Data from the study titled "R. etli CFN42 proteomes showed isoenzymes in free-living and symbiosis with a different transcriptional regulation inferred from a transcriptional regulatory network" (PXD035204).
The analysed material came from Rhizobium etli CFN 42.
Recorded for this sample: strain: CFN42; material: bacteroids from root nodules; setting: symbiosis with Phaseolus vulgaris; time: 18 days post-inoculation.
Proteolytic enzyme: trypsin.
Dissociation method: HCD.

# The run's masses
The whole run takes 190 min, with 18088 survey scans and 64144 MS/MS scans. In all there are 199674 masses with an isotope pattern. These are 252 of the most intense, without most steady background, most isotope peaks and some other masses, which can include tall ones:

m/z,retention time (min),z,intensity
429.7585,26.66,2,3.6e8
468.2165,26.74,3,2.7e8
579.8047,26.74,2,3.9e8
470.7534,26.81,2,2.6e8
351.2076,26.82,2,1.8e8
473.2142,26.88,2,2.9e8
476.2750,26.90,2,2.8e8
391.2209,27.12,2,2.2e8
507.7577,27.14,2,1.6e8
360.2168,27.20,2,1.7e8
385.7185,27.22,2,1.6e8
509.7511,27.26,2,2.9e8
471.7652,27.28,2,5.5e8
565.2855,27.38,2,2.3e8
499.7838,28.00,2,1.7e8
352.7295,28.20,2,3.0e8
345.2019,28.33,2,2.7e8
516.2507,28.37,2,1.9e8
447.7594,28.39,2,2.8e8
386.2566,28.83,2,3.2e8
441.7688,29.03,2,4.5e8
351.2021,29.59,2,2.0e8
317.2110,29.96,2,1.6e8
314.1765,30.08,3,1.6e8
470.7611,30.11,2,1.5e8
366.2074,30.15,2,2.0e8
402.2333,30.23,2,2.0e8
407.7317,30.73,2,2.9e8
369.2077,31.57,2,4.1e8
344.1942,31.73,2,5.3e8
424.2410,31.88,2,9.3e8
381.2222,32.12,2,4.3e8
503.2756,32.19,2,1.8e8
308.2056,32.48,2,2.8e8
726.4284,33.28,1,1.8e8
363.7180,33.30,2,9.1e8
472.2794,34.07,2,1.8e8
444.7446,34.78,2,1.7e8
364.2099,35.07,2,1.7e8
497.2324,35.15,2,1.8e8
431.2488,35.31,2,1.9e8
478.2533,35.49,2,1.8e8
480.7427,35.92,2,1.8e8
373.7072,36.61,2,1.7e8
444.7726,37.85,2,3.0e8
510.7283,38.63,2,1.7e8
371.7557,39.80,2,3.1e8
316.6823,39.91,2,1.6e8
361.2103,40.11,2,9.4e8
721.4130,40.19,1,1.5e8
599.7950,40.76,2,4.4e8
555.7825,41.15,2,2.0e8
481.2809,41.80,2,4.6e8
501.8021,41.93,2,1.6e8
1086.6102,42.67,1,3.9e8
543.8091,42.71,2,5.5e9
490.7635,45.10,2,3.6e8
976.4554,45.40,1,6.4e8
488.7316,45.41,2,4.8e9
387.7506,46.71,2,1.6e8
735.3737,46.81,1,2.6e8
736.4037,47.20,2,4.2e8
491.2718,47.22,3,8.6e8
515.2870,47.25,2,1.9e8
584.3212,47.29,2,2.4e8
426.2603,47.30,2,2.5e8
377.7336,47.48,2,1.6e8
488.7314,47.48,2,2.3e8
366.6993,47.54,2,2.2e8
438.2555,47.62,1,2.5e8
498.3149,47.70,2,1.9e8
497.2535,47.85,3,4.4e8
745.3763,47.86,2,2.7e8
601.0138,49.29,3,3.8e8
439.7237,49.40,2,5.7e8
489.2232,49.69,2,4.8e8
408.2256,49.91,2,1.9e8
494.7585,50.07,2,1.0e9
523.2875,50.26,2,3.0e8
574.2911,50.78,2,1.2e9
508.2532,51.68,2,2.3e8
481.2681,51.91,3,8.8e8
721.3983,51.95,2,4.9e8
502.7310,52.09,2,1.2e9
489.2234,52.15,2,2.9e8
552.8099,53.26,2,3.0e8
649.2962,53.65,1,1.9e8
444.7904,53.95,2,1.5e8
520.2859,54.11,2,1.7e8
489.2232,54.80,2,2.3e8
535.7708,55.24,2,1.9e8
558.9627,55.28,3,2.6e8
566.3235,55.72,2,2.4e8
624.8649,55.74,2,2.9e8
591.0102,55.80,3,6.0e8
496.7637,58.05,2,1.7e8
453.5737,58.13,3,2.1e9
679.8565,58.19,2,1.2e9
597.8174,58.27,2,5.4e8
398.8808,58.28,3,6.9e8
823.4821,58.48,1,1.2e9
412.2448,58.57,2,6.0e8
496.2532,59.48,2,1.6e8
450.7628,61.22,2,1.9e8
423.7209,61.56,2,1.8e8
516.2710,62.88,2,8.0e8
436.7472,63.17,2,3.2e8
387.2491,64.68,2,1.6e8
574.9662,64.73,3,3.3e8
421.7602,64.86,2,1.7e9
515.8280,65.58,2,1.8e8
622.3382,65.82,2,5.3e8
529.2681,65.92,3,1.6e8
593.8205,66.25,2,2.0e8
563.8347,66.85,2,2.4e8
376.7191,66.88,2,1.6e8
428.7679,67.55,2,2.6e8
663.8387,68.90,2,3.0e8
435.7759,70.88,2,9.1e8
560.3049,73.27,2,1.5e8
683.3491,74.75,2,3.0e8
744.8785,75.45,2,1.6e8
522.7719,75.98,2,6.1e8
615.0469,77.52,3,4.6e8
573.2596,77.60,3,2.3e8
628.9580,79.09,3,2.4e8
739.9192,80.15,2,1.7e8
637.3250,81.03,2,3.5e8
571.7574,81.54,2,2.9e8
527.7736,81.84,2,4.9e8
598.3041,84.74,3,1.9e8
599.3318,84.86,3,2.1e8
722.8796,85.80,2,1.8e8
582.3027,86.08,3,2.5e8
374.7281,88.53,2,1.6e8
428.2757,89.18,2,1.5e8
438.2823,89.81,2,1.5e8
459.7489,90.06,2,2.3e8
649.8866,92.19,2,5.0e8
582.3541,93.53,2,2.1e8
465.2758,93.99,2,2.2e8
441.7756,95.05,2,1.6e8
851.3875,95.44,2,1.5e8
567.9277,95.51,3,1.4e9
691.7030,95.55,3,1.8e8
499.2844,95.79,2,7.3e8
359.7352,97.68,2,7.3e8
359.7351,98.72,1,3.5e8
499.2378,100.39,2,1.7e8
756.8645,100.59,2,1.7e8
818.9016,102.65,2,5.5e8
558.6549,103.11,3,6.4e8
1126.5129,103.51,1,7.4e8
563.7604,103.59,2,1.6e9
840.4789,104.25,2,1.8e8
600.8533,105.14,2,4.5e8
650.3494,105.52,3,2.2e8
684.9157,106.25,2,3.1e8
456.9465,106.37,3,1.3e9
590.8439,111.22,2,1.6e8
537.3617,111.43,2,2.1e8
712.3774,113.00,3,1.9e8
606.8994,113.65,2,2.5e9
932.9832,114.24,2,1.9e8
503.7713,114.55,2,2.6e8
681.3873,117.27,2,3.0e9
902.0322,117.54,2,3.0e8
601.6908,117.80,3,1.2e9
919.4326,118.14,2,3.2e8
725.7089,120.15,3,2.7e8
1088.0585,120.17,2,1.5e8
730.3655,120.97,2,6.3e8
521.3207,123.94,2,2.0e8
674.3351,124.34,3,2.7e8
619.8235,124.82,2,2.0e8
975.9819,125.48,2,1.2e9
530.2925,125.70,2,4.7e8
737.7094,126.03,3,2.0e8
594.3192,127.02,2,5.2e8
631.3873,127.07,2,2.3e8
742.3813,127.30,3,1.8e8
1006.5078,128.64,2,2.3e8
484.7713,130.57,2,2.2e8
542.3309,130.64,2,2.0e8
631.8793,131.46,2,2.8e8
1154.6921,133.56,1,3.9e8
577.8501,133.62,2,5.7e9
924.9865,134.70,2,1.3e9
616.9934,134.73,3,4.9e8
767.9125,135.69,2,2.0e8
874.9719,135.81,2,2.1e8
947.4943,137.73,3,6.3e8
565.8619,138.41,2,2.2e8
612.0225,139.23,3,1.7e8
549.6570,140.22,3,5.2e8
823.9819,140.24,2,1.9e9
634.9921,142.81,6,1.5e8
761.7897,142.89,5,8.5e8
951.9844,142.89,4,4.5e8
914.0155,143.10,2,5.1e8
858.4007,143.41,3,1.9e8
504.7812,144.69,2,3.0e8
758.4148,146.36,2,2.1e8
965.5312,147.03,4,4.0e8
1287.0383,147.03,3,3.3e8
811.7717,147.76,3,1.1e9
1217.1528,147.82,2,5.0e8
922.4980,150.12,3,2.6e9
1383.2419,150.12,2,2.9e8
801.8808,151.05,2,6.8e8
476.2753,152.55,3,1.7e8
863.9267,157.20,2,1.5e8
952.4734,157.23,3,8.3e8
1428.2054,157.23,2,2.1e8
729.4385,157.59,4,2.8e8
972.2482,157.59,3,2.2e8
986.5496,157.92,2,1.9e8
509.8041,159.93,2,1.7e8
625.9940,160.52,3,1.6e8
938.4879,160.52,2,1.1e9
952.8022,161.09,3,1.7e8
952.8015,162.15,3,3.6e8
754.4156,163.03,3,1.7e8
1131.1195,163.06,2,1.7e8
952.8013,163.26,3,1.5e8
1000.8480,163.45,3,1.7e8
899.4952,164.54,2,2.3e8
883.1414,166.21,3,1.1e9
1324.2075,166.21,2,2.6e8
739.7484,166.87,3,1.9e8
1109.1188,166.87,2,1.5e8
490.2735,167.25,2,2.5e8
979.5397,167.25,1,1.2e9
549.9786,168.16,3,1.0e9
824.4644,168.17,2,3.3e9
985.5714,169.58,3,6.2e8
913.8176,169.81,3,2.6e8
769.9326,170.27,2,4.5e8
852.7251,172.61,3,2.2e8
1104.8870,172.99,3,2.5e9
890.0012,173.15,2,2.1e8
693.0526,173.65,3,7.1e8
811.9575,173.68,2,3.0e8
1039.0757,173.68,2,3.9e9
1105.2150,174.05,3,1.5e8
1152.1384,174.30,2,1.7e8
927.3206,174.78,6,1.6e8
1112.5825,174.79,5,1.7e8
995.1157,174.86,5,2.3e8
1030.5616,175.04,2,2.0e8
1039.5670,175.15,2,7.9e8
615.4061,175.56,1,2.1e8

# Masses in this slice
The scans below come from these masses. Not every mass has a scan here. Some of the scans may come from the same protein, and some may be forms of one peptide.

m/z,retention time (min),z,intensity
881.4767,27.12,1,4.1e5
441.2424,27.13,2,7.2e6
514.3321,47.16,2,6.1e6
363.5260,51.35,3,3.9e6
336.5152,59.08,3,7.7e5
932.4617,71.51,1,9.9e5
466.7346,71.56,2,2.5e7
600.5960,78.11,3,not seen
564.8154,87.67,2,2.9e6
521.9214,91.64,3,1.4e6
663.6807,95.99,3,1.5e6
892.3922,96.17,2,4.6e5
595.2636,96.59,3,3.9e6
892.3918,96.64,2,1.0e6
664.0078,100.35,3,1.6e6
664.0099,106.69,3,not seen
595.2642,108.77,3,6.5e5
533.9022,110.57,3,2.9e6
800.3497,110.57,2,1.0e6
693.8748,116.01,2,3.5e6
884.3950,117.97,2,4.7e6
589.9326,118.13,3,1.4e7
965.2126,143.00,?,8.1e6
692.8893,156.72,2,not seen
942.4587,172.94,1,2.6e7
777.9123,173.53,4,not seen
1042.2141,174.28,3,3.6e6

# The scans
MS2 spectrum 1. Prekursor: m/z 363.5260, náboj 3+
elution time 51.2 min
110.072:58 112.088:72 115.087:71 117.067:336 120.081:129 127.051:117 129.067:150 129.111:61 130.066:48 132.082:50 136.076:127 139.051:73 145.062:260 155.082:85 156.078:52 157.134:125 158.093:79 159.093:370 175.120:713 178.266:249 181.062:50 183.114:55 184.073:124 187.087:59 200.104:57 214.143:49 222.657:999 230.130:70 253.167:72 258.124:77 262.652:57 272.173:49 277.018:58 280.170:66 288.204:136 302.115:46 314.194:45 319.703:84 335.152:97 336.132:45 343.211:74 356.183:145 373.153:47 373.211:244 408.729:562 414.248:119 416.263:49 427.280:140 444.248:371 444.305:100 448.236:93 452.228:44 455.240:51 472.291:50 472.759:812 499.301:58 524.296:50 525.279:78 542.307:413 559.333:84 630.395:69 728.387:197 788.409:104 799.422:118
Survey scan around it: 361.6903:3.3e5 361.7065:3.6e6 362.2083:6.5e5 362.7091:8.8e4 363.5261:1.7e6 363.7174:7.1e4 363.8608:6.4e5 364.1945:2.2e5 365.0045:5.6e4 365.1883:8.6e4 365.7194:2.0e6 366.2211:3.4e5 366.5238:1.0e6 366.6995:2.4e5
Candidate: GSGAAWDLRR
Certainty: secure, 99%
Source protein: NADH-quinone oxidoreductase subunit D 1 (nuoD1, Q2K9T1)
Peak assignments: {"R-NH3 immonium": 112.088, "a2": 117.067, "b2-H2O": 127.051, "internal GA": 129.067, "b2": 145.062, "y1-NH3": 158.093, "W immonium": 159.093, "y1": 175.120, "b3-H2O": 184.073, "internal GAA": 200.104, "y3-NH3^2+": 214.143, "y3^2+": 222.657, "internal AW-CO": 230.130, "internal AW": 258.124, "y4^2+": 280.170, "internal WD": 302.115, "y2-NH3": 314.194, "internal AWD": 373.153, "y5^2+": 373.211, "y6^2+": 408.729, "y3-NH3": 427.280, "y7^2+": 444.248, "y3": 444.305, "y8^2+": 472.759, "y4-NH3": 542.307, "y4": 559.333, "y5-NH3": 728.387, "y6-NH3": 799.422}

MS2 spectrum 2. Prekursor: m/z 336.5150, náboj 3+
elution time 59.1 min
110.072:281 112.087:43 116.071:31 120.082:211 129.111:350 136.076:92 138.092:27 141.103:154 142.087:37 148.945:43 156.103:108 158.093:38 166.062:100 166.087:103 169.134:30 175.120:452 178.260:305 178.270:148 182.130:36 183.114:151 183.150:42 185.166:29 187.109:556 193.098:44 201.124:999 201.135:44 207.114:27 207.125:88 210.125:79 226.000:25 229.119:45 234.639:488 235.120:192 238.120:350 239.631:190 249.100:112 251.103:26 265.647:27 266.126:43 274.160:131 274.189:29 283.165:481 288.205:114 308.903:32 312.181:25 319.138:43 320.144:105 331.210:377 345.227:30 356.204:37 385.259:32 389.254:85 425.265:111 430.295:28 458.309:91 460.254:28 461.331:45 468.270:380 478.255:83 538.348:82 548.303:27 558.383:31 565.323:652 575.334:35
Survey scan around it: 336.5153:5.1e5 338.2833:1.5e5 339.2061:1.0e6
Candidate: DLDVPHGVR
Certainty: probable, 95%
Source protein: Aminotransferase protein (RHE_PF00101, Q2JZJ2)
Peak assignments: {"H immonium": 110.072, "R-NH3 immonium": 112.087, "y1-NH3": 158.093, "y1": 175.120, "a2": 201.124, "internal PH-CO": 207.125, "b2": 229.119, "y4^2+": 234.639, "internal PH": 235.120, "y2": 274.189, "y5^2+": 283.165, "y3": 331.210, "y4": 468.270, "y5": 565.323}

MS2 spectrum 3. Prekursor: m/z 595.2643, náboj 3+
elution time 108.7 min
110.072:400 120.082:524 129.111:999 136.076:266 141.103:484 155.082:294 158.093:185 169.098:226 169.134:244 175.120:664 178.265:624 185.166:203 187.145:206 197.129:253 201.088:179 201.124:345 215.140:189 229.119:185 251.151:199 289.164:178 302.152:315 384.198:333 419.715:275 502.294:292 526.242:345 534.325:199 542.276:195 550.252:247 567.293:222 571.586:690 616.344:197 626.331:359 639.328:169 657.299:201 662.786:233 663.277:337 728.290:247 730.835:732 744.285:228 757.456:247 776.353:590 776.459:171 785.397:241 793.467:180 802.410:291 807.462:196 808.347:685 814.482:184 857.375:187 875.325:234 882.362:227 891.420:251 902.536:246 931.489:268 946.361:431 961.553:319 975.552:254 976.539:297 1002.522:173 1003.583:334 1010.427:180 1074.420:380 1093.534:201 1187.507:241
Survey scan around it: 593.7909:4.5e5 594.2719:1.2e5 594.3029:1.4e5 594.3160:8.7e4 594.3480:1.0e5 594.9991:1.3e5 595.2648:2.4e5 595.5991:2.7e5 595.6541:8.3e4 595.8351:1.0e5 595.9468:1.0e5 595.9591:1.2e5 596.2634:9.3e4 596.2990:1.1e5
Candidate: APGYAHLQAMDFM(+15.99)C(+57.02)R
Certainty: uncertain, 55%
Other contenders: APGYAHLQAM(+15.99)DFMC(+57.02)R [uncertain, 45%]
Source protein: NADH-quinone oxidoreductase subunit D 1 (nuoD1, Q2K9T1)
Peak assignments (best match): {"H immonium": 110.072, "F immonium": 120.082, "Y immonium": 136.076, "a2": 141.103, "y1-NH3": 158.093, "b2": 169.098, "y1": 175.120, "b8^2+": 419.715, "internal PGYAH": 526.242, "y14^3+": 571.586, "internal PGYAHL": 639.328, "y10^2+": 662.786, "y5": 744.285, "y13-CH4SO^2+": 776.353, "y13^2+": 808.347, "y6": 875.325, "y7-CH4SO": 882.362, "y7": 946.361, "y8-CH4SO": 1010.427, "y8": 1074.420, "y9": 1187.507}

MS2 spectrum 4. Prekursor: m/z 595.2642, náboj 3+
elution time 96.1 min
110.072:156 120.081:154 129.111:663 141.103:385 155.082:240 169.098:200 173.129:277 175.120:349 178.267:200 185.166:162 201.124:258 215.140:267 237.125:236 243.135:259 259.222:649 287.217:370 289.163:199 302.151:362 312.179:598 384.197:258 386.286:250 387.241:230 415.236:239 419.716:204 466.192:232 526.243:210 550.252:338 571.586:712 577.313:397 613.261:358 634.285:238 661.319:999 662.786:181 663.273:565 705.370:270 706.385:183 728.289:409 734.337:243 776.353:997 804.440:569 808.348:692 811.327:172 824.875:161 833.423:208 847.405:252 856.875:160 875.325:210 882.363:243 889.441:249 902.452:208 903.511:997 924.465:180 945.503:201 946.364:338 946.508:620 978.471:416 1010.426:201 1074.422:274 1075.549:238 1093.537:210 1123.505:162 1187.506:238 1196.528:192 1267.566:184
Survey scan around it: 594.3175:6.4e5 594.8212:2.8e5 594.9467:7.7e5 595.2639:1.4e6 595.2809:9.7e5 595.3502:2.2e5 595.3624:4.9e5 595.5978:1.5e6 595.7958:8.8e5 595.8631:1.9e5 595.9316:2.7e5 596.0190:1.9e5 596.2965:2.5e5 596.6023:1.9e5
Candidate: APGYAHLQAM(+15.99)DFMC(+57.02)R
Certainty: secure, 99%
Source protein: NADH-quinone oxidoreductase subunit D 1 (nuoD1, Q2K9T1)
Peak assignments: {"H immonium": 110.072, "F immonium": 120.081, "a2": 141.103, "b2": 169.098, "y1": 175.120, "b8^2+": 419.716, "y3": 466.192, "internal PGYAH": 526.243, "y14^3+": 571.586, "y4": 613.261, "y10^2+": 662.786, "y5": 728.289, "y13-CH4SO^2+": 776.353, "y13^2+": 808.348, "y6-CH4SO": 811.327, "y14-CH4SO^2+": 824.875, "y14^2+": 856.875, "y6": 875.325, "y7-CH4SO": 882.363, "y7": 946.364, "y8-CH4SO": 1010.426, "y8": 1074.422, "y9-CH4SO": 1123.505, "y9": 1187.506}
Another precursor seems to contribute: LSDTVASDFWPHDHR [z=3] - b2 201.124, y2 312.179, y5 661.319, y6 847.405, y9 1196.528, y10 1267.566

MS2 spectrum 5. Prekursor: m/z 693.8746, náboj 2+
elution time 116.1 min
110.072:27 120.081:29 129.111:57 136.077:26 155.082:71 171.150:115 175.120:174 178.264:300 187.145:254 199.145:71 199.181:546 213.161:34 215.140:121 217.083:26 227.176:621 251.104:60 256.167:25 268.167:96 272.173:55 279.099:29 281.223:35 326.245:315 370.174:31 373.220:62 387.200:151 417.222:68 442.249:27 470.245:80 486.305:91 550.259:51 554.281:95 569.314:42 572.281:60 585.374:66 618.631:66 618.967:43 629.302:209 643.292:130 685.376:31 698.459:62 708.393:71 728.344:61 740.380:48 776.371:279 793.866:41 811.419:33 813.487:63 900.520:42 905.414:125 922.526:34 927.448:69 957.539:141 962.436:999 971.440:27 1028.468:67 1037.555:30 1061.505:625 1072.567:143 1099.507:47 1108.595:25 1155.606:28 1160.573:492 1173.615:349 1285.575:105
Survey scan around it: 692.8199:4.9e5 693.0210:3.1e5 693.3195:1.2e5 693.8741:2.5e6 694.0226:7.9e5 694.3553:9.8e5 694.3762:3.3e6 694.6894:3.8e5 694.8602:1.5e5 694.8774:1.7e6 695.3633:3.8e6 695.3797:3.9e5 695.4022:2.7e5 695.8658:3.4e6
Candidate: LIVVGEFGGQPDR
Certainty: secure, 99%
Source protein: DUF3037 domain-containing protein (RHE_CH00502, Q2KCW4)
Peak assignments: {"F immonium": 120.081, "internal VV-CO": 171.150, "y1": 175.120, "internal VV": 199.145, "a2": 199.181, "internal IV": 213.161, "b2": 227.176, "internal VVG": 256.167, "b3": 326.245, "y3-NH3": 370.174, "y3": 387.200, "y5": 572.281, "y6": 629.302, "y7": 776.371, "y8": 905.414, "y9": 962.436, "y10": 1061.505, "y11": 1160.573}
Another precursor seems to contribute: TLTDGSDLVLTPR [z=2] - b2 215.140, y2 272.173, y3 373.220, y4 486.305, y5 585.374, y6 698.459, y7 813.487, y8 900.520, y9 957.539, y10 1072.567, y11 1173.615

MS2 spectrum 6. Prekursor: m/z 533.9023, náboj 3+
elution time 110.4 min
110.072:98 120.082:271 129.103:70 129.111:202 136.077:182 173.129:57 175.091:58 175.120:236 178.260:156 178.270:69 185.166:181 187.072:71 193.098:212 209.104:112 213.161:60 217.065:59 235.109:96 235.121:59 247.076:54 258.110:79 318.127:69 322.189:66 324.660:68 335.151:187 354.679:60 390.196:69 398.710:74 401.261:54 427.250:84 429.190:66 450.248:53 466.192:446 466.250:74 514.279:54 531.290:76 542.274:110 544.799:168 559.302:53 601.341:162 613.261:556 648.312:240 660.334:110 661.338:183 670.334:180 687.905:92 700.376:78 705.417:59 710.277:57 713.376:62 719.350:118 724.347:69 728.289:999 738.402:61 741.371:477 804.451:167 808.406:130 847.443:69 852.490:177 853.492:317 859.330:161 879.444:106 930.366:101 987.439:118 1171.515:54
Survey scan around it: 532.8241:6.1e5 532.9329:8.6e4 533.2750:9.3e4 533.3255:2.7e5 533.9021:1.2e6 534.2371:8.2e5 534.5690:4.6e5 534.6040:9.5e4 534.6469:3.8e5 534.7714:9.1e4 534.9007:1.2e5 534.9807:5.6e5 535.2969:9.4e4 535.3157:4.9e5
Against scan 4, the neutral mass is about 184.09 Da lighter. Shared peaks include scan 4's y1, y3, y4 and y5.
Candidate: GYAHLQAMDFMC(+57.02)R
Certainty: secure, 99%
Source protein: NADH-quinone oxidoreductase subunit D 1 (nuoD1, Q2K9T1)
Peak assignments: {"H immonium": 110.072, "F immonium": 120.082, "Y immonium": 136.077, "y1": 175.120, "a2": 193.098, "internal AH": 209.104, "internal YA": 235.109, "internal MD": 247.076, "y2-NH3": 318.127, "internal AHL": 322.189, "y2": 335.151, "b4": 429.190, "internal AHLQ": 450.248, "y3": 466.192, "a5": 514.279, "b5": 542.274, "y4": 613.261, "b6": 670.334, "y5-H2O": 710.277, "a7": 713.376, "b7-NH3": 724.347, "y5": 728.289, "b7": 741.371, "y6": 859.330, "y7": 930.366, "b9": 987.439, "y9": 1171.515}

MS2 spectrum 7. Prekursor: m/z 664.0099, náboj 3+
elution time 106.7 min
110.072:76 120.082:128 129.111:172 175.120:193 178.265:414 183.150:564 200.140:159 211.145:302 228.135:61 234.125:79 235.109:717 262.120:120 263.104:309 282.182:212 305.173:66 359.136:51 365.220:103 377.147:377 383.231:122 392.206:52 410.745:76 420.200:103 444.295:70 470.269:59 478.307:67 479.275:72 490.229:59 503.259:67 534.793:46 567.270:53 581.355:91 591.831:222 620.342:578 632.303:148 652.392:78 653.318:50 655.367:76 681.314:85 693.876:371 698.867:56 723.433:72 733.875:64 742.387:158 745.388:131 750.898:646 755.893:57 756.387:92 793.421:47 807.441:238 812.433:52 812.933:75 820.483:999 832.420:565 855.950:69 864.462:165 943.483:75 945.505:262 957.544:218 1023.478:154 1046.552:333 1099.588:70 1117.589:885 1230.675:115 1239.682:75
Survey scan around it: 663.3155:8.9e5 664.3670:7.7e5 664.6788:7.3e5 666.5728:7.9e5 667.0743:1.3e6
Candidate: N(+0.98)FNINFGPQHPAAHGVLR
Certainty: probable, 95%
Source protein: NADH-quinone oxidoreductase subunit D 1 (nuoD1, Q2K9T1)
Peak assignments: {"H immonium": 110.072, "F immonium": 120.082, "y1": 175.120, "internal NI-CO": 200.140, "internal NI": 228.135, "internal FN-CO": 234.125, "a2": 235.109, "internal FN": 262.120, "b2": 263.104, "b3-H2O": 359.136, "b3": 377.147, "y8^2+": 410.745, "internal GPQH": 420.200, "y4": 444.295, "y9^2+": 479.275, "b4": 490.229, "y10-NH3^2+": 534.793, "y5": 581.355, "y11^2+": 591.831, "y12^2+": 620.342, "y6": 652.392, "y13^2+": 693.876, "y7": 723.433, "y14-NH3^2+": 742.387, "y14^2+": 750.898, "y15^2+": 807.441, "y8": 820.483, "y16-NH3^2+": 855.950, "y16^2+": 864.462, "y9": 957.544, "y12": 1239.682}

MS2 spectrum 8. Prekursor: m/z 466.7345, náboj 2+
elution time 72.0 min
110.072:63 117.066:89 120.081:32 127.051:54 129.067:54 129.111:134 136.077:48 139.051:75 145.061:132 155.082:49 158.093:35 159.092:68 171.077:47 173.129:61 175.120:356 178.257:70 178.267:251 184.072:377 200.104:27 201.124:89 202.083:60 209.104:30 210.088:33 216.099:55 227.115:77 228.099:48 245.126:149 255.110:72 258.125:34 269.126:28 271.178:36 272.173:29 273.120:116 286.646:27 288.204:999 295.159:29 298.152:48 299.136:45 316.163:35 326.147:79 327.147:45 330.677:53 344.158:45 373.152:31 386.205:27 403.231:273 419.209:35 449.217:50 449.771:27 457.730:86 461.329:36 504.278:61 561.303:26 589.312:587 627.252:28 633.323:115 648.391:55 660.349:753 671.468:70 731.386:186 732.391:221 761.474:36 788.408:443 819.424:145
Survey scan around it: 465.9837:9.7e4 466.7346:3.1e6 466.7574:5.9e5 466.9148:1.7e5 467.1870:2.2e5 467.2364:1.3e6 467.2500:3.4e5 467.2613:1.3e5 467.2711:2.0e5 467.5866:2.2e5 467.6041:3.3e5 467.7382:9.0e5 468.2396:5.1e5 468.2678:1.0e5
Relative to scan 1, this peptide measures about 156.10 Da lighter. The peaks in common include that scan's b2 and y1. Shifted by that mass, divided by the ion's charge: scan 1's y3 to 288.204 (y2 here), y4 to 403.231 (y3 here), y5^2+ to 295.159 (y4^2+ here), y6^2+ to 330.677 (y5^2+ here).
Candidate: GSGAAWDLR
Certainty: secure, 99%
Source protein: NADH-quinone oxidoreductase subunit D 1 (nuoD1, Q2K9T1)
Peak assignments: {"a2": 117.066, "b2-H2O": 127.051, "internal GA": 129.067, "b2": 145.061, "y1-NH3": 158.093, "W immonium": 159.092, "y1": 175.120, "b3-H2O": 184.072, "internal GAA": 200.104, "b3": 202.083, "internal SGA": 216.099, "a4": 245.126, "b4-H2O": 255.110, "internal AW": 258.125, "y2-NH3": 271.178, "b4": 273.120, "y4-NH3^2+": 286.646, "y2": 288.204, "y4^2+": 295.159, "a5": 316.163, "b5-H2O": 326.147, "y5^2+": 330.677, "b5": 344.158, "internal AWD": 373.152, "y3-NH3": 386.205, "y3": 403.231, "precursor-H2O^2+": 457.730, "y4": 589.312, "b7-H2O": 627.252, "y5": 660.349, "y6": 731.386, "y7": 788.408}

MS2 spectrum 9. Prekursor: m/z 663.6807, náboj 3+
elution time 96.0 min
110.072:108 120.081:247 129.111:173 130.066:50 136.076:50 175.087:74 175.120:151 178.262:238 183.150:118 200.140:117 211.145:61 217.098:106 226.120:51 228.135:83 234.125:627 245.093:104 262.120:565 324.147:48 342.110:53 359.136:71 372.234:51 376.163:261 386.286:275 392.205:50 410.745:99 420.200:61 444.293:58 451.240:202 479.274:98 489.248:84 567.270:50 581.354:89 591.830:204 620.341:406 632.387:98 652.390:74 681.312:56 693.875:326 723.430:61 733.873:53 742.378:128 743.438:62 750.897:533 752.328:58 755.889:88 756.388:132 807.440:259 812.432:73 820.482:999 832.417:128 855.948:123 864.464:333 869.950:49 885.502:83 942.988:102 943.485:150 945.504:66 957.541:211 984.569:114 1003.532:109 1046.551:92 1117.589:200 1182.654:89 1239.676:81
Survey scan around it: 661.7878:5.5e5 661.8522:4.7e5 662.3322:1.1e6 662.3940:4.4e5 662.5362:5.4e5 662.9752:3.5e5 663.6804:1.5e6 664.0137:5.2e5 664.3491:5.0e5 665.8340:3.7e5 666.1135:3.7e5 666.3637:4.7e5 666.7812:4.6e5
Compared with scan 7, this peptide measures about 0.99 Da lighter. The peaks in common include scan 7's y9^2+, y11^2+, y12, y12^2+, y13^2+, y14^2+, y15^2+ and y16^2+. Shifted by that mass: that scan's b2 to 262.120, b3 to 376.163, b4 to 489.248.
Candidate: NFNINFGPQHPAAHGVLR
Certainty: secure, 99%
Source protein: NADH-quinone oxidoreductase subunit D 1 (nuoD1, Q2K9T1)
Peak assignments: {"H immonium": 110.072, "F immonium": 120.081, "y1": 175.120, "internal NI-CO": 200.140, "internal PQ": 226.120, "internal NI": 228.135, "a2": 234.125, "b2-NH3": 245.093, "b2": 262.120, "b3-NH3": 359.136, "b3": 376.163, "y8^2+": 410.745, "internal GPQH": 420.200, "y4": 444.293, "y9^2+": 479.274, "b4": 489.248, "y5": 581.354, "y11^2+": 591.830, "y12^2+": 620.341, "y6": 652.390, "y13^2+": 693.875, "y7": 723.430, "y14-NH3^2+": 742.378, "y14^2+": 750.897, "y15^2+": 807.440, "y8": 820.482, "y16-NH3^2+": 855.948, "y16^2+": 864.464, "y9": 957.541, "y11": 1182.654, "y12": 1239.676}

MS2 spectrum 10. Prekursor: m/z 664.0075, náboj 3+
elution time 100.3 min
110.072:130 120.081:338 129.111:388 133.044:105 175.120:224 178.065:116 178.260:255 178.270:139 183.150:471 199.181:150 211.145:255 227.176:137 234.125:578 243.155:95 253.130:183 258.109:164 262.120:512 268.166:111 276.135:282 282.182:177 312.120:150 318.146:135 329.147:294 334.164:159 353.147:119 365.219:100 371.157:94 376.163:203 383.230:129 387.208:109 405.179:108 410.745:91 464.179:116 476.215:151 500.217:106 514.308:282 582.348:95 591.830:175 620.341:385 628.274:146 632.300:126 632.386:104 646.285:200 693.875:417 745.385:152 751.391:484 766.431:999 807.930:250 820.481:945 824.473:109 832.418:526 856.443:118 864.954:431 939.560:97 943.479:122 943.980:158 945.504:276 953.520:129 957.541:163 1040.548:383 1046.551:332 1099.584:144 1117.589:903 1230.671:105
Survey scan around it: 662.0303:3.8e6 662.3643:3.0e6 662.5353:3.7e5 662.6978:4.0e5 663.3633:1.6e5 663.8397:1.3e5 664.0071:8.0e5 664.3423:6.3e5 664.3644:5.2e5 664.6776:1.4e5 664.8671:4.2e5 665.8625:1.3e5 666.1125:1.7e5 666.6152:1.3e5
Same precursor as scan 7, but 6 min earlier. A modification may sit on another residue here, which would move the fragments between the two sites. Shared peaks include that scan's y1, y8, y8^2+, y9, y11^2+, y12^2+ and y13^2+.
Candidate: NFNIN(+0.98)FGPQHPAAHGVLR
Certainty: secure, 99%
Source protein: NADH-quinone oxidoreductase subunit D 1 (nuoD1, Q2K9T1)
Peak assignments: {"H immonium": 110.072, "F immonium": 120.081, "y1": 175.120, "a2": 234.125, "b2": 262.120, "b3": 376.163, "y8^2+": 410.745, "y11^2+": 591.830, "y12^2+": 620.341, "y13^2+": 693.875, "y14^2+": 751.391, "y15^2+": 807.930, "y8": 820.481, "y16-NH3^2+": 856.443, "y16^2+": 864.954, "y9": 957.541}

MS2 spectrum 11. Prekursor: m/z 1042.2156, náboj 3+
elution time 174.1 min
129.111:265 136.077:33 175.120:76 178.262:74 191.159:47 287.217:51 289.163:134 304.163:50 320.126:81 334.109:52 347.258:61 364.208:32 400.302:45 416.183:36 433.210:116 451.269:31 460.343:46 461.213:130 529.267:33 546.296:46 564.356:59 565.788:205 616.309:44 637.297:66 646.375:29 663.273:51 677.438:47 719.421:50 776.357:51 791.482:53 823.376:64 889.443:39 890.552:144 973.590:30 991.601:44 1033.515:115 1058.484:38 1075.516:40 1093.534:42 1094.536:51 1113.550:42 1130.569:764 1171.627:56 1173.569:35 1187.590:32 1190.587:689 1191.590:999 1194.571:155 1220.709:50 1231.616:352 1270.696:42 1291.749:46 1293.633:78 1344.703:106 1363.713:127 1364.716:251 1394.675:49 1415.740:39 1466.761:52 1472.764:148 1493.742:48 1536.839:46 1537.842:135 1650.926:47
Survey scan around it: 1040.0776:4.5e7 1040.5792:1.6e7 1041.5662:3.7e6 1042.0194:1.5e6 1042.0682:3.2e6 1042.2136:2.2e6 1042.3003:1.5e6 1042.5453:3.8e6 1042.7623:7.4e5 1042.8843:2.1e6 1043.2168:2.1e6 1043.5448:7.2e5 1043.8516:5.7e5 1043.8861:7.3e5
Candidate: ILSHLLNVTTQAM(+15.99)DVGALTPPLWGFEER
Certainty: secure, 99%
Source protein: NADH-quinone oxidoreductase subunit D 1 (nuoD1, Q2K9T1)
Peak assignments: {"y1": 175.120, "y2": 304.163, "internal AM(+15.99)D": 334.109, "y3-NH3": 416.183, "y3": 433.210, "b4": 451.269, "b5": 564.356, "y9^2+": 565.788, "y10^2+": 616.309, "y5": 637.297, "b12^2+": 646.375, "b6": 677.438, "b7": 791.482, "y6": 823.376, "b8": 890.552, "b9-H2O": 973.590, "b9": 991.601, "y8": 1033.515, "y9-NH3": 1113.550, "y9": 1130.569, "b11": 1220.709, "y10": 1231.616, "b12": 1291.749, "y11": 1344.703, "y12": 1415.740, "b27-H2O^2+": 1466.761, "y13": 1472.764}

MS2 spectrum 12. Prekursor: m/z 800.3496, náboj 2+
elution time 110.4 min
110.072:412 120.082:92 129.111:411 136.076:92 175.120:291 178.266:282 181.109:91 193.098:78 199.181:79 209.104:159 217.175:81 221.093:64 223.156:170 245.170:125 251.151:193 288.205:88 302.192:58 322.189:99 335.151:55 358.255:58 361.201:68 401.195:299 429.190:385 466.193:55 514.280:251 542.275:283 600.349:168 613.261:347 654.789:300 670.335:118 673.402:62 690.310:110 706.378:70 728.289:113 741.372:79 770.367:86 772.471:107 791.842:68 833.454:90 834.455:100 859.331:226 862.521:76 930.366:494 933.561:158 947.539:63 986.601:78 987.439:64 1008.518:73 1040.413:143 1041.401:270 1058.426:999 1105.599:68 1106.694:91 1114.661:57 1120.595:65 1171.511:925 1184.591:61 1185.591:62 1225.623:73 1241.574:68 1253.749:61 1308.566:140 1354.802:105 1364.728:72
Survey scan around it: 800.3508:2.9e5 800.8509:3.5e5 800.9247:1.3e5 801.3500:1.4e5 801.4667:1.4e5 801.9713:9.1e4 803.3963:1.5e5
The same neutral mass as scan 6, in a different charge state and at about the same time. Recurring here: that scan's y1, y2, y3, y4, y5, y6, y7 and y9.
Candidate: GYAHLQAMDFMC(+57.02)R
Certainty: secure, 99%
Source protein: NADH-quinone oxidoreductase subunit D 1 (nuoD1, Q2K9T1)
Peak assignments: {"H immonium": 110.072, "F immonium": 120.082, "Y immonium": 136.076, "y1": 175.120, "internal AH-CO": 181.109, "a2": 193.098, "internal AH": 209.104, "b2": 221.093, "internal HL-CO": 223.156, "internal HL": 251.151, "internal AHL": 322.189, "y2": 335.151, "a4": 401.195, "b4": 429.190, "y3": 466.193, "a5": 514.280, "b5": 542.275, "y4": 613.261, "y10^2+": 654.789, "b6": 670.335, "y11^2+": 690.310, "y5": 728.289, "b7": 741.372, "precursor-NH3^2+": 791.842, "y6": 859.331, "y7": 930.366, "b9": 987.439, "y8-H2O": 1040.413, "y8-NH3": 1041.401, "y8": 1058.426, "y9": 1171.511, "y10": 1308.566}

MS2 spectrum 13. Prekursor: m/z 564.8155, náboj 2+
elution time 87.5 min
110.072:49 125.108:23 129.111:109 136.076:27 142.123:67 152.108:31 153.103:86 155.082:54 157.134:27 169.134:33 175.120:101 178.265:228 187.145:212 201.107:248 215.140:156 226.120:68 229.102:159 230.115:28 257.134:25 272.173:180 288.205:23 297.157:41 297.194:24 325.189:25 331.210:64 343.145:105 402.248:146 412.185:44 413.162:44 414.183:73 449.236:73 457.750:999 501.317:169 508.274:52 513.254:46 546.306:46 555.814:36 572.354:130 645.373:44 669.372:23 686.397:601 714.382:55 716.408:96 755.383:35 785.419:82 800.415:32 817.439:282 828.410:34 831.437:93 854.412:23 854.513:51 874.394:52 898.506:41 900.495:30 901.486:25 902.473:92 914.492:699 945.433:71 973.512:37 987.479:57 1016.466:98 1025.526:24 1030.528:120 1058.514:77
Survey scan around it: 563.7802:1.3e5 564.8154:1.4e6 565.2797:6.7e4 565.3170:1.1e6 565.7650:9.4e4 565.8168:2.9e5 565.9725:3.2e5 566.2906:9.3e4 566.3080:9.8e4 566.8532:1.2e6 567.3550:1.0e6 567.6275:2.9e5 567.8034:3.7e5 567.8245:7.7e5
Candidate: LTPMNAVAGVR
Certainty: secure, 99%
Source protein: DUF3037 domain-containing protein (RHE_CH00502, Q2KCW4)
Peak assignments: {"y1": 175.120, "a2": 187.145, "internal PM-CO": 201.107, "b2": 215.140, "internal PM": 229.102, "y3": 331.210, "internal PMN": 343.145, "y4": 402.248, "internal PMNA": 414.183, "y9-NH3^2+": 449.236, "y9^2+": 457.750, "y5": 501.317, "y10^2+": 508.274, "internal PMNAV": 513.254, "precursor-H2O^2+": 555.814, "y6": 572.354, "y7-NH3": 669.372, "y7": 686.397, "y8-NH3": 800.415, "y8": 817.439, "y9": 914.492}

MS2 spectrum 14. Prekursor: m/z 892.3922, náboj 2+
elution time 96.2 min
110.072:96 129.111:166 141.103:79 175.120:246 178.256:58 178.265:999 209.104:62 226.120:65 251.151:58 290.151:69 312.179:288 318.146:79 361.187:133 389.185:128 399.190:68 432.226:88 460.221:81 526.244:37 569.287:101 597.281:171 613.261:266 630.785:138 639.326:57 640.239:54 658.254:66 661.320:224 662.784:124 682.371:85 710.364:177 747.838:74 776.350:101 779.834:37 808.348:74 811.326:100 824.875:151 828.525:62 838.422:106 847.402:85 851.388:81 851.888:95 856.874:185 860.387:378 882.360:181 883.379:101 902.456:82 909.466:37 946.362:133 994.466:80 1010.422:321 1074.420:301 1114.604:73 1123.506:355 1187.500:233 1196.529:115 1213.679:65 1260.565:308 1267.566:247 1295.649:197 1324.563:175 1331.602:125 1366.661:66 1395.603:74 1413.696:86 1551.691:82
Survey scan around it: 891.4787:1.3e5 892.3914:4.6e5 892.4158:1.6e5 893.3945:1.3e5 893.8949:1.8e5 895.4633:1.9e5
The same neutral mass as scan 4, in a different charge state and at about the same time. The peaks in common include that scan's y1, y4, y7, y8, y9, y10^2+, y13^2+ and y14^2+.
Candidate: APGYAHLQAM(+15.99)DFMC(+57.02)R
Certainty: secure, 98%
Source protein: NADH-quinone oxidoreductase subunit D 1 (nuoD1, Q2K9T1)
Peak assignments: {"H immonium": 110.072, "a2": 141.103, "y1": 175.120, "b3": 226.120, "internal PGY": 318.146, "a4": 361.187, "b4": 389.185, "a5": 432.226, "b5": 460.221, "internal PGYAH": 526.244, "a6": 569.287, "b6": 597.281, "y4": 613.261, "y10-CH4SO^2+": 630.785, "internal PGYAHL": 639.326, "y10^2+": 662.784, "a7": 682.371, "b7": 710.364, "y12-CH4SO^2+": 747.838, "y13-CH4SO^2+": 776.350, "y12^2+": 779.834, "y13^2+": 808.348, "y6-CH4SO": 811.326, "y14-CH4SO^2+": 824.875, "b8": 838.422, "y14^2+": 856.874, "y7-CH4SO": 882.360, "precursor-H2O^2+": 883.379, "b9": 909.466, "y7": 946.362, "y8-CH4SO": 1010.422, "y8": 1074.420, "y9-CH4SO": 1123.506, "y9": 1187.500, "y10-CH4SO": 1260.565, "y10": 1324.563, "y11-CH4SO": 1331.602, "y11": 1395.603, "y13-CH4SO": 1551.691}

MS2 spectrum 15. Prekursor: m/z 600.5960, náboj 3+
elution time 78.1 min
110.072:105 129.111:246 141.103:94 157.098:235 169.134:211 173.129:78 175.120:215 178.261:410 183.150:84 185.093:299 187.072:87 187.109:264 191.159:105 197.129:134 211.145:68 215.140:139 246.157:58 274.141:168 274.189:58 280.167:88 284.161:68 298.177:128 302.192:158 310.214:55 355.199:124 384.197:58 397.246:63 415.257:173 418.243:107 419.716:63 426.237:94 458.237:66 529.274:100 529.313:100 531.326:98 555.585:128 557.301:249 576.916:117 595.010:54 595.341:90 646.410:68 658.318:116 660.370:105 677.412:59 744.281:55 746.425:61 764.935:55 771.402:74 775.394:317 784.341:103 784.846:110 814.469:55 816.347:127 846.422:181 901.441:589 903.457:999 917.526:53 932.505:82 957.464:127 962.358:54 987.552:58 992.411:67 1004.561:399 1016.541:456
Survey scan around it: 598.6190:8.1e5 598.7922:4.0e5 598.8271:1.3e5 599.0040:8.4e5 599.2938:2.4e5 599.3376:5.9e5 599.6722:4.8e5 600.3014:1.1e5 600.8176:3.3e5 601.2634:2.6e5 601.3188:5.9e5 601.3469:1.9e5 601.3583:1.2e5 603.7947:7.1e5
Compared with scan 4, this peptide measures about 16.00 Da heavier. The peaks in common include scan 4's b8^2+ and y1. Moved by the same mass, divided by the ion's charge: that scan's y5 to 744.281, y7 to 962.358, y13^2+ to 816.347, y14^3+ to 576.916.
Candidate: APGYAHLQAM(+15.99)DFM(+15.99)C(+57.02)R
Certainty: probable, 90%
Source protein: NADH-quinone oxidoreductase subunit D 1 (nuoD1, Q2K9T1)
Peak assignments: {"H immonium": 110.072, "a2": 141.103, "y1": 175.120, "b8^2+": 419.716, "y14^3+": 576.916, "y5": 744.281, "y13^2+": 816.347, "y7": 962.358}

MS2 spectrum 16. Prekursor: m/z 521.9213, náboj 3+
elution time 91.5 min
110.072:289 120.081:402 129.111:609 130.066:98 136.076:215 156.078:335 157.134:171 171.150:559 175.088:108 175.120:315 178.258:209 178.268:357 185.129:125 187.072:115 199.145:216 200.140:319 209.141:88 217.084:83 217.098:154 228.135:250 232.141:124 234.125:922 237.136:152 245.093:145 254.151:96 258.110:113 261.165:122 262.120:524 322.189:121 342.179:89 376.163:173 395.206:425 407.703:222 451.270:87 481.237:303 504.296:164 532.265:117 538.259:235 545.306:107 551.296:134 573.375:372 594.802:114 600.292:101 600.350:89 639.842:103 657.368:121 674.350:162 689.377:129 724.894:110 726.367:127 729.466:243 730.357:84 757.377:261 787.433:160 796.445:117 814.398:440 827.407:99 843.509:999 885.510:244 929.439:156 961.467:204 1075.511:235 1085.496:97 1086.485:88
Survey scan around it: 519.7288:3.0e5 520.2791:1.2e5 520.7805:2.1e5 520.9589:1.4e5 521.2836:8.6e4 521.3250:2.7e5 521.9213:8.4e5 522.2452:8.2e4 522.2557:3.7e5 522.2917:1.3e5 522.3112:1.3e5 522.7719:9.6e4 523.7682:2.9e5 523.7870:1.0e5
Relative to scan 9, this peptide measures about 425.28 Da lighter. Recurring here: that scan's b2 and b3. Shifted by that mass: that scan's y5 to 156.078 (y1 here), y8 to 395.206 (y4 here), y9 to 532.265 (y5 here), y11 to 757.377 (y7 here), y12 to 814.398 (y8 here).
Candidate: NFNINFGPQHPAAH
Certainty: secure, 99%
Source protein: NADH-quinone oxidoreductase subunit D 1 (nuoD1, Q2K9T1)
Peak assignments: {"H immonium": 110.072, "F immonium": 120.081, "y1": 156.078, "a2": 234.125, "b2-NH3": 245.093, "b2": 262.120, "internal NIN": 342.179, "b3": 376.163, "y4": 395.206, "y8^2+": 407.703, "y9^2+": 481.237, "y5": 532.265, "y10^2+": 538.259, "y11^2+": 594.802, "y7": 757.377, "y8": 814.398, "y9": 961.467, "y10": 1075.511}

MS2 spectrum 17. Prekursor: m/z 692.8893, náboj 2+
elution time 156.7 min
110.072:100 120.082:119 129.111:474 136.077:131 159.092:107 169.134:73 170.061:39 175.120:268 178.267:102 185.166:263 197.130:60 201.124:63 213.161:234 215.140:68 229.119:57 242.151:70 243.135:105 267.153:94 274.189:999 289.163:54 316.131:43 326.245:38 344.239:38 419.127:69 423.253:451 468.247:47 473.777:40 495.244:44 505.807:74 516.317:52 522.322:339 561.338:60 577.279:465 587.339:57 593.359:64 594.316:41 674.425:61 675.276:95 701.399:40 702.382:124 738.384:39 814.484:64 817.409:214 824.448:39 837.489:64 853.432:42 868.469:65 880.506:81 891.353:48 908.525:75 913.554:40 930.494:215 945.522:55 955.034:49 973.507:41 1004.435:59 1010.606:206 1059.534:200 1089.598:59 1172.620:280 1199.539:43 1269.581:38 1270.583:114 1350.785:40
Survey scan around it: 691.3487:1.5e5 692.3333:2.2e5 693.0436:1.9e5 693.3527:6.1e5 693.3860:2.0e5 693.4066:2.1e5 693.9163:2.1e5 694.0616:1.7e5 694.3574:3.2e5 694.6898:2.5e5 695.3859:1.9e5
Candidate: LVLELDGEIVER
Certainty: secure, 98%
Source protein: NADH-quinone oxidoreductase subunit D 1 (nuoD1, Q2K9T1)
Peak assignments: {"y1": 175.120, "a2": 185.166, "b2": 213.161, "b3": 326.245, "y4": 516.317, "y6": 702.382, "y7": 817.409, "y8": 930.494, "y9": 1059.534, "y10": 1172.620}

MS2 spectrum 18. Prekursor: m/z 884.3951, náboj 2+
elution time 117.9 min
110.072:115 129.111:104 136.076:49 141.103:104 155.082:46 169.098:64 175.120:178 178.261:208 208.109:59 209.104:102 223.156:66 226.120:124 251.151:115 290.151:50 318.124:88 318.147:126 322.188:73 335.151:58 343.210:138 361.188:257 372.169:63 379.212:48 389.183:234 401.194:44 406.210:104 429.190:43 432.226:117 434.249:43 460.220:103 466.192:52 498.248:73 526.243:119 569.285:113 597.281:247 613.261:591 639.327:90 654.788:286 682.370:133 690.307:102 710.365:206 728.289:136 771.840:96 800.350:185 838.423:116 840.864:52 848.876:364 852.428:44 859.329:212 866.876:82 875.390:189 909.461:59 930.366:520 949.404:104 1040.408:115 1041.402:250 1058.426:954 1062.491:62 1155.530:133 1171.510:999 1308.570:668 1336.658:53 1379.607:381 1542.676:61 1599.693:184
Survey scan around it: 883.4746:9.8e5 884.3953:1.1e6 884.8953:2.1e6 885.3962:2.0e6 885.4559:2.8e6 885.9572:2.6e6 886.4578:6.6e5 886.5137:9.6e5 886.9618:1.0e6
Relative to scan 14, the neutral mass is about 15.99 Da lighter. The peaks in common include scan 14's b4, b5, b6, b7, b8, b9, y1 and y4. Moved by the same mass, divided by the ion's charge: that scan's y7 to 930.366, y8 to 1058.426, y9 to 1171.510, y10 to 1308.570, y10^2+ to 654.788.
Candidate: APGYAHLQAMDFMC(+57.02)R
Certainty: secure, 99%
Source protein: NADH-quinone oxidoreductase subunit D 1 (nuoD1, Q2K9T1)
Peak assignments: {"H immonium": 110.072, "Y immonium": 136.076, "a2": 141.103, "internal PG": 155.082, "b2": 169.098, "y1": 175.120, "b3-H2O": 208.109, "internal AH": 209.104, "internal HL-CO": 223.156, "b3": 226.120, "internal HL": 251.151, "y2-NH3": 318.124, "internal PGY": 318.147, "internal AHL": 322.188, "y2": 335.151, "a4": 361.188, "internal YAH": 372.169, "internal HLQ": 379.212, "b4": 389.183, "internal GYAH": 429.190, "a5": 432.226, "b5": 460.220, "y3": 466.192, "internal PGYAH": 526.243, "a6": 569.285, "b6": 597.281, "y4": 613.261, "internal PGYAHL": 639.327, "y10^2+": 654.788, "a7": 682.370, "y11^2+": 690.307, "b7": 710.365, "y5": 728.289, "y12^2+": 771.840, "y13^2+": 800.350, "b8": 838.423, "y14^2+": 848.876, "y6": 859.329, "precursor-H2O^2+": 875.390, "b9": 909.461, "y7": 930.366, "y8-H2O": 1040.408, "y8-NH3": 1041.402, "y8": 1058.426, "b11": 1155.530, "y9": 1171.510, "y10": 1308.570, "y11": 1379.607, "y12": 1542.676, "y13": 1599.693}

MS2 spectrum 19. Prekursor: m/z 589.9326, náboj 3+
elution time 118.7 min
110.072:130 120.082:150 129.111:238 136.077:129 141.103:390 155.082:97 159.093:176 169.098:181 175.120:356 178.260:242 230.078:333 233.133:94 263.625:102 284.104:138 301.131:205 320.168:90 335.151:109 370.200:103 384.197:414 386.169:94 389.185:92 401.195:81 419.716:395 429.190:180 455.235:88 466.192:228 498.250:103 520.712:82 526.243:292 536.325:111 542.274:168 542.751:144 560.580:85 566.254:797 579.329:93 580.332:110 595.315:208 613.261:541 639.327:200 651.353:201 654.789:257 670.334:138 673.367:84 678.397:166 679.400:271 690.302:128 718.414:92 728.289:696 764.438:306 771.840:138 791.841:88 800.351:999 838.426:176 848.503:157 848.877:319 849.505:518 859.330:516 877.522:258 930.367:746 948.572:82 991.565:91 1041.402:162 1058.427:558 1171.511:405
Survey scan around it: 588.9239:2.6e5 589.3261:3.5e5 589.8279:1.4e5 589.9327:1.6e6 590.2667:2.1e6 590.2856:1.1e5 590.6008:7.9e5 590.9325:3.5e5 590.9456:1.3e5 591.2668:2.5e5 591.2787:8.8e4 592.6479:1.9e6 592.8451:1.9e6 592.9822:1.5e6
Same neutral mass as scan 18, in a different charge state. The peaks in common include that scan's y7, y8, y9, y10^2+, y11^2+, y12^2+, y13^2+ and y14^2+.
Candidate: APGYAHLQAMDFMC(+57.02)R
Certainty: secure, 99%
Source protein: NADH-quinone oxidoreductase subunit D 1 (nuoD1, Q2K9T1)
Peak assignments: {"H immonium": 110.072, "F immonium": 120.082, "Y immonium": 136.077, "a2": 141.103, "internal PG": 155.082, "b2": 169.098, "y1": 175.120, "y2": 335.151, "b4": 389.185, "b8^2+": 419.716, "internal GYAH": 429.190, "b9^2+": 455.235, "y3": 466.192, "y8-H2O^2+": 520.712, "internal PGYAH": 526.243, "y14^3+": 566.254, "y4": 613.261, "internal PGYAHL": 639.327, "y10^2+": 654.789, "y11^2+": 690.302, "y5": 728.289, "y12^2+": 771.840, "y13-NH3^2+": 791.841, "y13^2+": 800.351, "b8": 838.426, "y14^2+": 848.877, "y6": 859.330, "y7": 930.367, "y8-NH3": 1041.402, "y8": 1058.427, "y9": 1171.511}
Another precursor seems to contribute: DNVGIVYGLAR [z=2] - b2 230.078, b4 386.169, y5 579.329, y6 678.397, y8 848.503

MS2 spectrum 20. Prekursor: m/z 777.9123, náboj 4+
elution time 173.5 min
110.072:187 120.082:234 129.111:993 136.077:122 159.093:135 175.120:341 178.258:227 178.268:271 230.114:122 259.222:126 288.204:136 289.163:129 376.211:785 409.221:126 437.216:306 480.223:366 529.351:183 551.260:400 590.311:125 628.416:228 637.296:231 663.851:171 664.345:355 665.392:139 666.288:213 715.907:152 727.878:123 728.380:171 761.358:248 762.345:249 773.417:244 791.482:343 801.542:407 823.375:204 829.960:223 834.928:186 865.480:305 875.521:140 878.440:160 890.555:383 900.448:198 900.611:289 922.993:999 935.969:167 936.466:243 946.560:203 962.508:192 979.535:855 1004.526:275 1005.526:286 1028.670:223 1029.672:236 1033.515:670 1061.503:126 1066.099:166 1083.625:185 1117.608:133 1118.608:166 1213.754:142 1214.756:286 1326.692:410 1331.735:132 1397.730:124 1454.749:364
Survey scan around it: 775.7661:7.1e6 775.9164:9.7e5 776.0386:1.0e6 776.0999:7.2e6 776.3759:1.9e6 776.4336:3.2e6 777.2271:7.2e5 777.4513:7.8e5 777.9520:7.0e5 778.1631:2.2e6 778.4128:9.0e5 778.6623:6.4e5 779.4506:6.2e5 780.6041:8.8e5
Relative to scan 11, this peptide measures about 16.00 Da lighter. The peaks in common include that scan's b7, b8, y1, y5, y6 and y8.
Candidate: ILSHLLNVTTQAMDVGALTPPLWGFEER
Certainty: probable, 90%
Source protein: NADH-quinone oxidoreductase subunit D 1 (nuoD1, Q2K9T1)
Peak assignments: {"H immonium": 110.072, "F immonium": 120.082, "W immonium": 159.093, "y1": 175.120, "y5": 637.296, "y11-H2O^2+": 663.851, "y11-NH3^2+": 664.345, "y13-H2O^2+": 727.878, "y13-NH3^2+": 728.380, "precursor-H2O^4+": 773.417, "b7": 791.482, "y6": 823.375, "y15-H2O^2+": 834.928, "b8": 890.555, "y16-H2O^2+": 900.448, "y17-H2O^2+": 935.969, "y7": 936.466, "y8": 1033.515, "y11-H2O": 1326.692, "y12-H2O": 1397.730, "y13-H2O": 1454.749}

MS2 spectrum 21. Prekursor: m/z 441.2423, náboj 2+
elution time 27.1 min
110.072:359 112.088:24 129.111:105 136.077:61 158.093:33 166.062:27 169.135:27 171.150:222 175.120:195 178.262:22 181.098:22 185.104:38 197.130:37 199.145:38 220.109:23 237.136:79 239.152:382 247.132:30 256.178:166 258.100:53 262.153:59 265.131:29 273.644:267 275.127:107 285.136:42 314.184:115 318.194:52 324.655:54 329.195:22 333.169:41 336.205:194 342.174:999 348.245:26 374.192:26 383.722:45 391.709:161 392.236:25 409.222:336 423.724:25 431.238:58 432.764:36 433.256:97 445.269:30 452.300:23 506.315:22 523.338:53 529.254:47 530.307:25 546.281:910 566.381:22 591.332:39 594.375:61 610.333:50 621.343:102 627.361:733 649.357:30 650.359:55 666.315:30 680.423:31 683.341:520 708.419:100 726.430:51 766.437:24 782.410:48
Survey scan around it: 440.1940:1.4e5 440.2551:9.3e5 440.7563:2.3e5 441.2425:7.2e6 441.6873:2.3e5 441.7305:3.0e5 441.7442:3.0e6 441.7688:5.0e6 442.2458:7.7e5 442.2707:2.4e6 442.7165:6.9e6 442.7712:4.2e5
Candidate: VVHHFSR
Certainty: secure, 99%
Source protein: DUF3037 domain-containing protein (RHE_CH00502, Q2KCW4)
Peak assignments: {"H immonium": 110.072, "R-NH3 immonium": 112.088, "y1-NH3": 158.093, "a2": 171.150, "y1": 175.120, "b2": 199.145, "b4^2+": 237.136, "internal HH-CO": 247.132, "y2": 262.153, "y4-NH3^2+": 265.131, "y4^2+": 273.644, "internal HH": 275.127, "internal HF": 285.136, "b3-H2O": 318.194, "y5-H2O^2+": 333.169, "b3": 336.205, "y5^2+": 342.174, "y6^2+": 391.709, "y3": 409.222, "y4-NH3": 529.254, "y4": 546.281, "y5-NH3": 666.315, "y5": 683.341, "y6": 782.410}

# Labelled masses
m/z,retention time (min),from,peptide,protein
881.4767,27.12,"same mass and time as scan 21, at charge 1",VVHHFSR,DUF3037 domain-containing protein (Q2KCW4)
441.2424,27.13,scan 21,VVHHFSR,DUF3037 domain-containing protein (Q2KCW4)
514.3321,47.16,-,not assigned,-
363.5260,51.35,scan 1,GSGAAWDLRR,nuoD1
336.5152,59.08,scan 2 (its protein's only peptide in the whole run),DLDVPHGVR,Aminotransferase protein (Q2JZJ2) (rests on one peptide)
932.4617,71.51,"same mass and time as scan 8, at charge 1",GSGAAWDLR,nuoD1
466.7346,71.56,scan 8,GSGAAWDLR,nuoD1
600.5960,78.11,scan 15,APGYAHLQAM(+15.99)DFM(+15.99)C(+57.02)R,nuoD1
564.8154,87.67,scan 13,LTPMNAVAGVR,DUF3037 domain-containing protein (Q2KCW4)
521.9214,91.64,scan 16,NFNINFGPQHPAAH,nuoD1
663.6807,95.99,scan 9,NFNINFGPQHPAAHGVLR,nuoD1
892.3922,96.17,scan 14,APGYAHLQAM(+15.99)DFMC(+57.02)R,nuoD1
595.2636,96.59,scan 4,APGYAHLQAM(+15.99)DFMC(+57.02)R,nuoD1
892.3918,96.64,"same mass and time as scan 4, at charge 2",APGYAHLQAM(+15.99)DFMC(+57.02)R,nuoD1
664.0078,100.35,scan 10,NFNIN(+0.98)FGPQHPAAHGVLR,nuoD1
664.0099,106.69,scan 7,N(+0.98)FNINFGPQHPAAHGVLR,nuoD1
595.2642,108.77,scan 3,APGYAHLQAMDFM(+15.99)C(+57.02)R (site uncertain),nuoD1
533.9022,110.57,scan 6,GYAHLQAMDFMC(+57.02)R,nuoD1
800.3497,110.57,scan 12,GYAHLQAMDFMC(+57.02)R,nuoD1
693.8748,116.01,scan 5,LIVVGEFGGQPDR,DUF3037 domain-containing protein (Q2KCW4)
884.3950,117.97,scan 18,APGYAHLQAMDFMC(+57.02)R,nuoD1
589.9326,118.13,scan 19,APGYAHLQAMDFMC(+57.02)R,nuoD1
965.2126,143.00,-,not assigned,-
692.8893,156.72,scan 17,LVLELDGEIVER,nuoD1
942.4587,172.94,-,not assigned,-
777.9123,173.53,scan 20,ILSHLLNVTTQAMDVGALTPPLWGFEER,nuoD1
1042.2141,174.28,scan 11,ILSHLLNVTTQAM(+15.99)DVGALTPPLWGFEER,nuoD1

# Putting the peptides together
- Scans 1, 3, 4, 6, 7, 8, 9, 10, 11, 12, 14, 15, 16, 17, 18, 19 and 20: 8 peptides of NADH-quinone oxidoreductase subunit D 1 (nuoD1, Q2K9T1). These scans cover residues 8-37, 109-136, 224-233 and 359-373 of its 396 residues.
- Scans 5, 13 and 21: 3 peptides of DUF3037 domain-containing protein (RHE_CH00502, Q2KCW4). These scans cover residues 71-77, 98-108 and 213-225 of its 259 residues.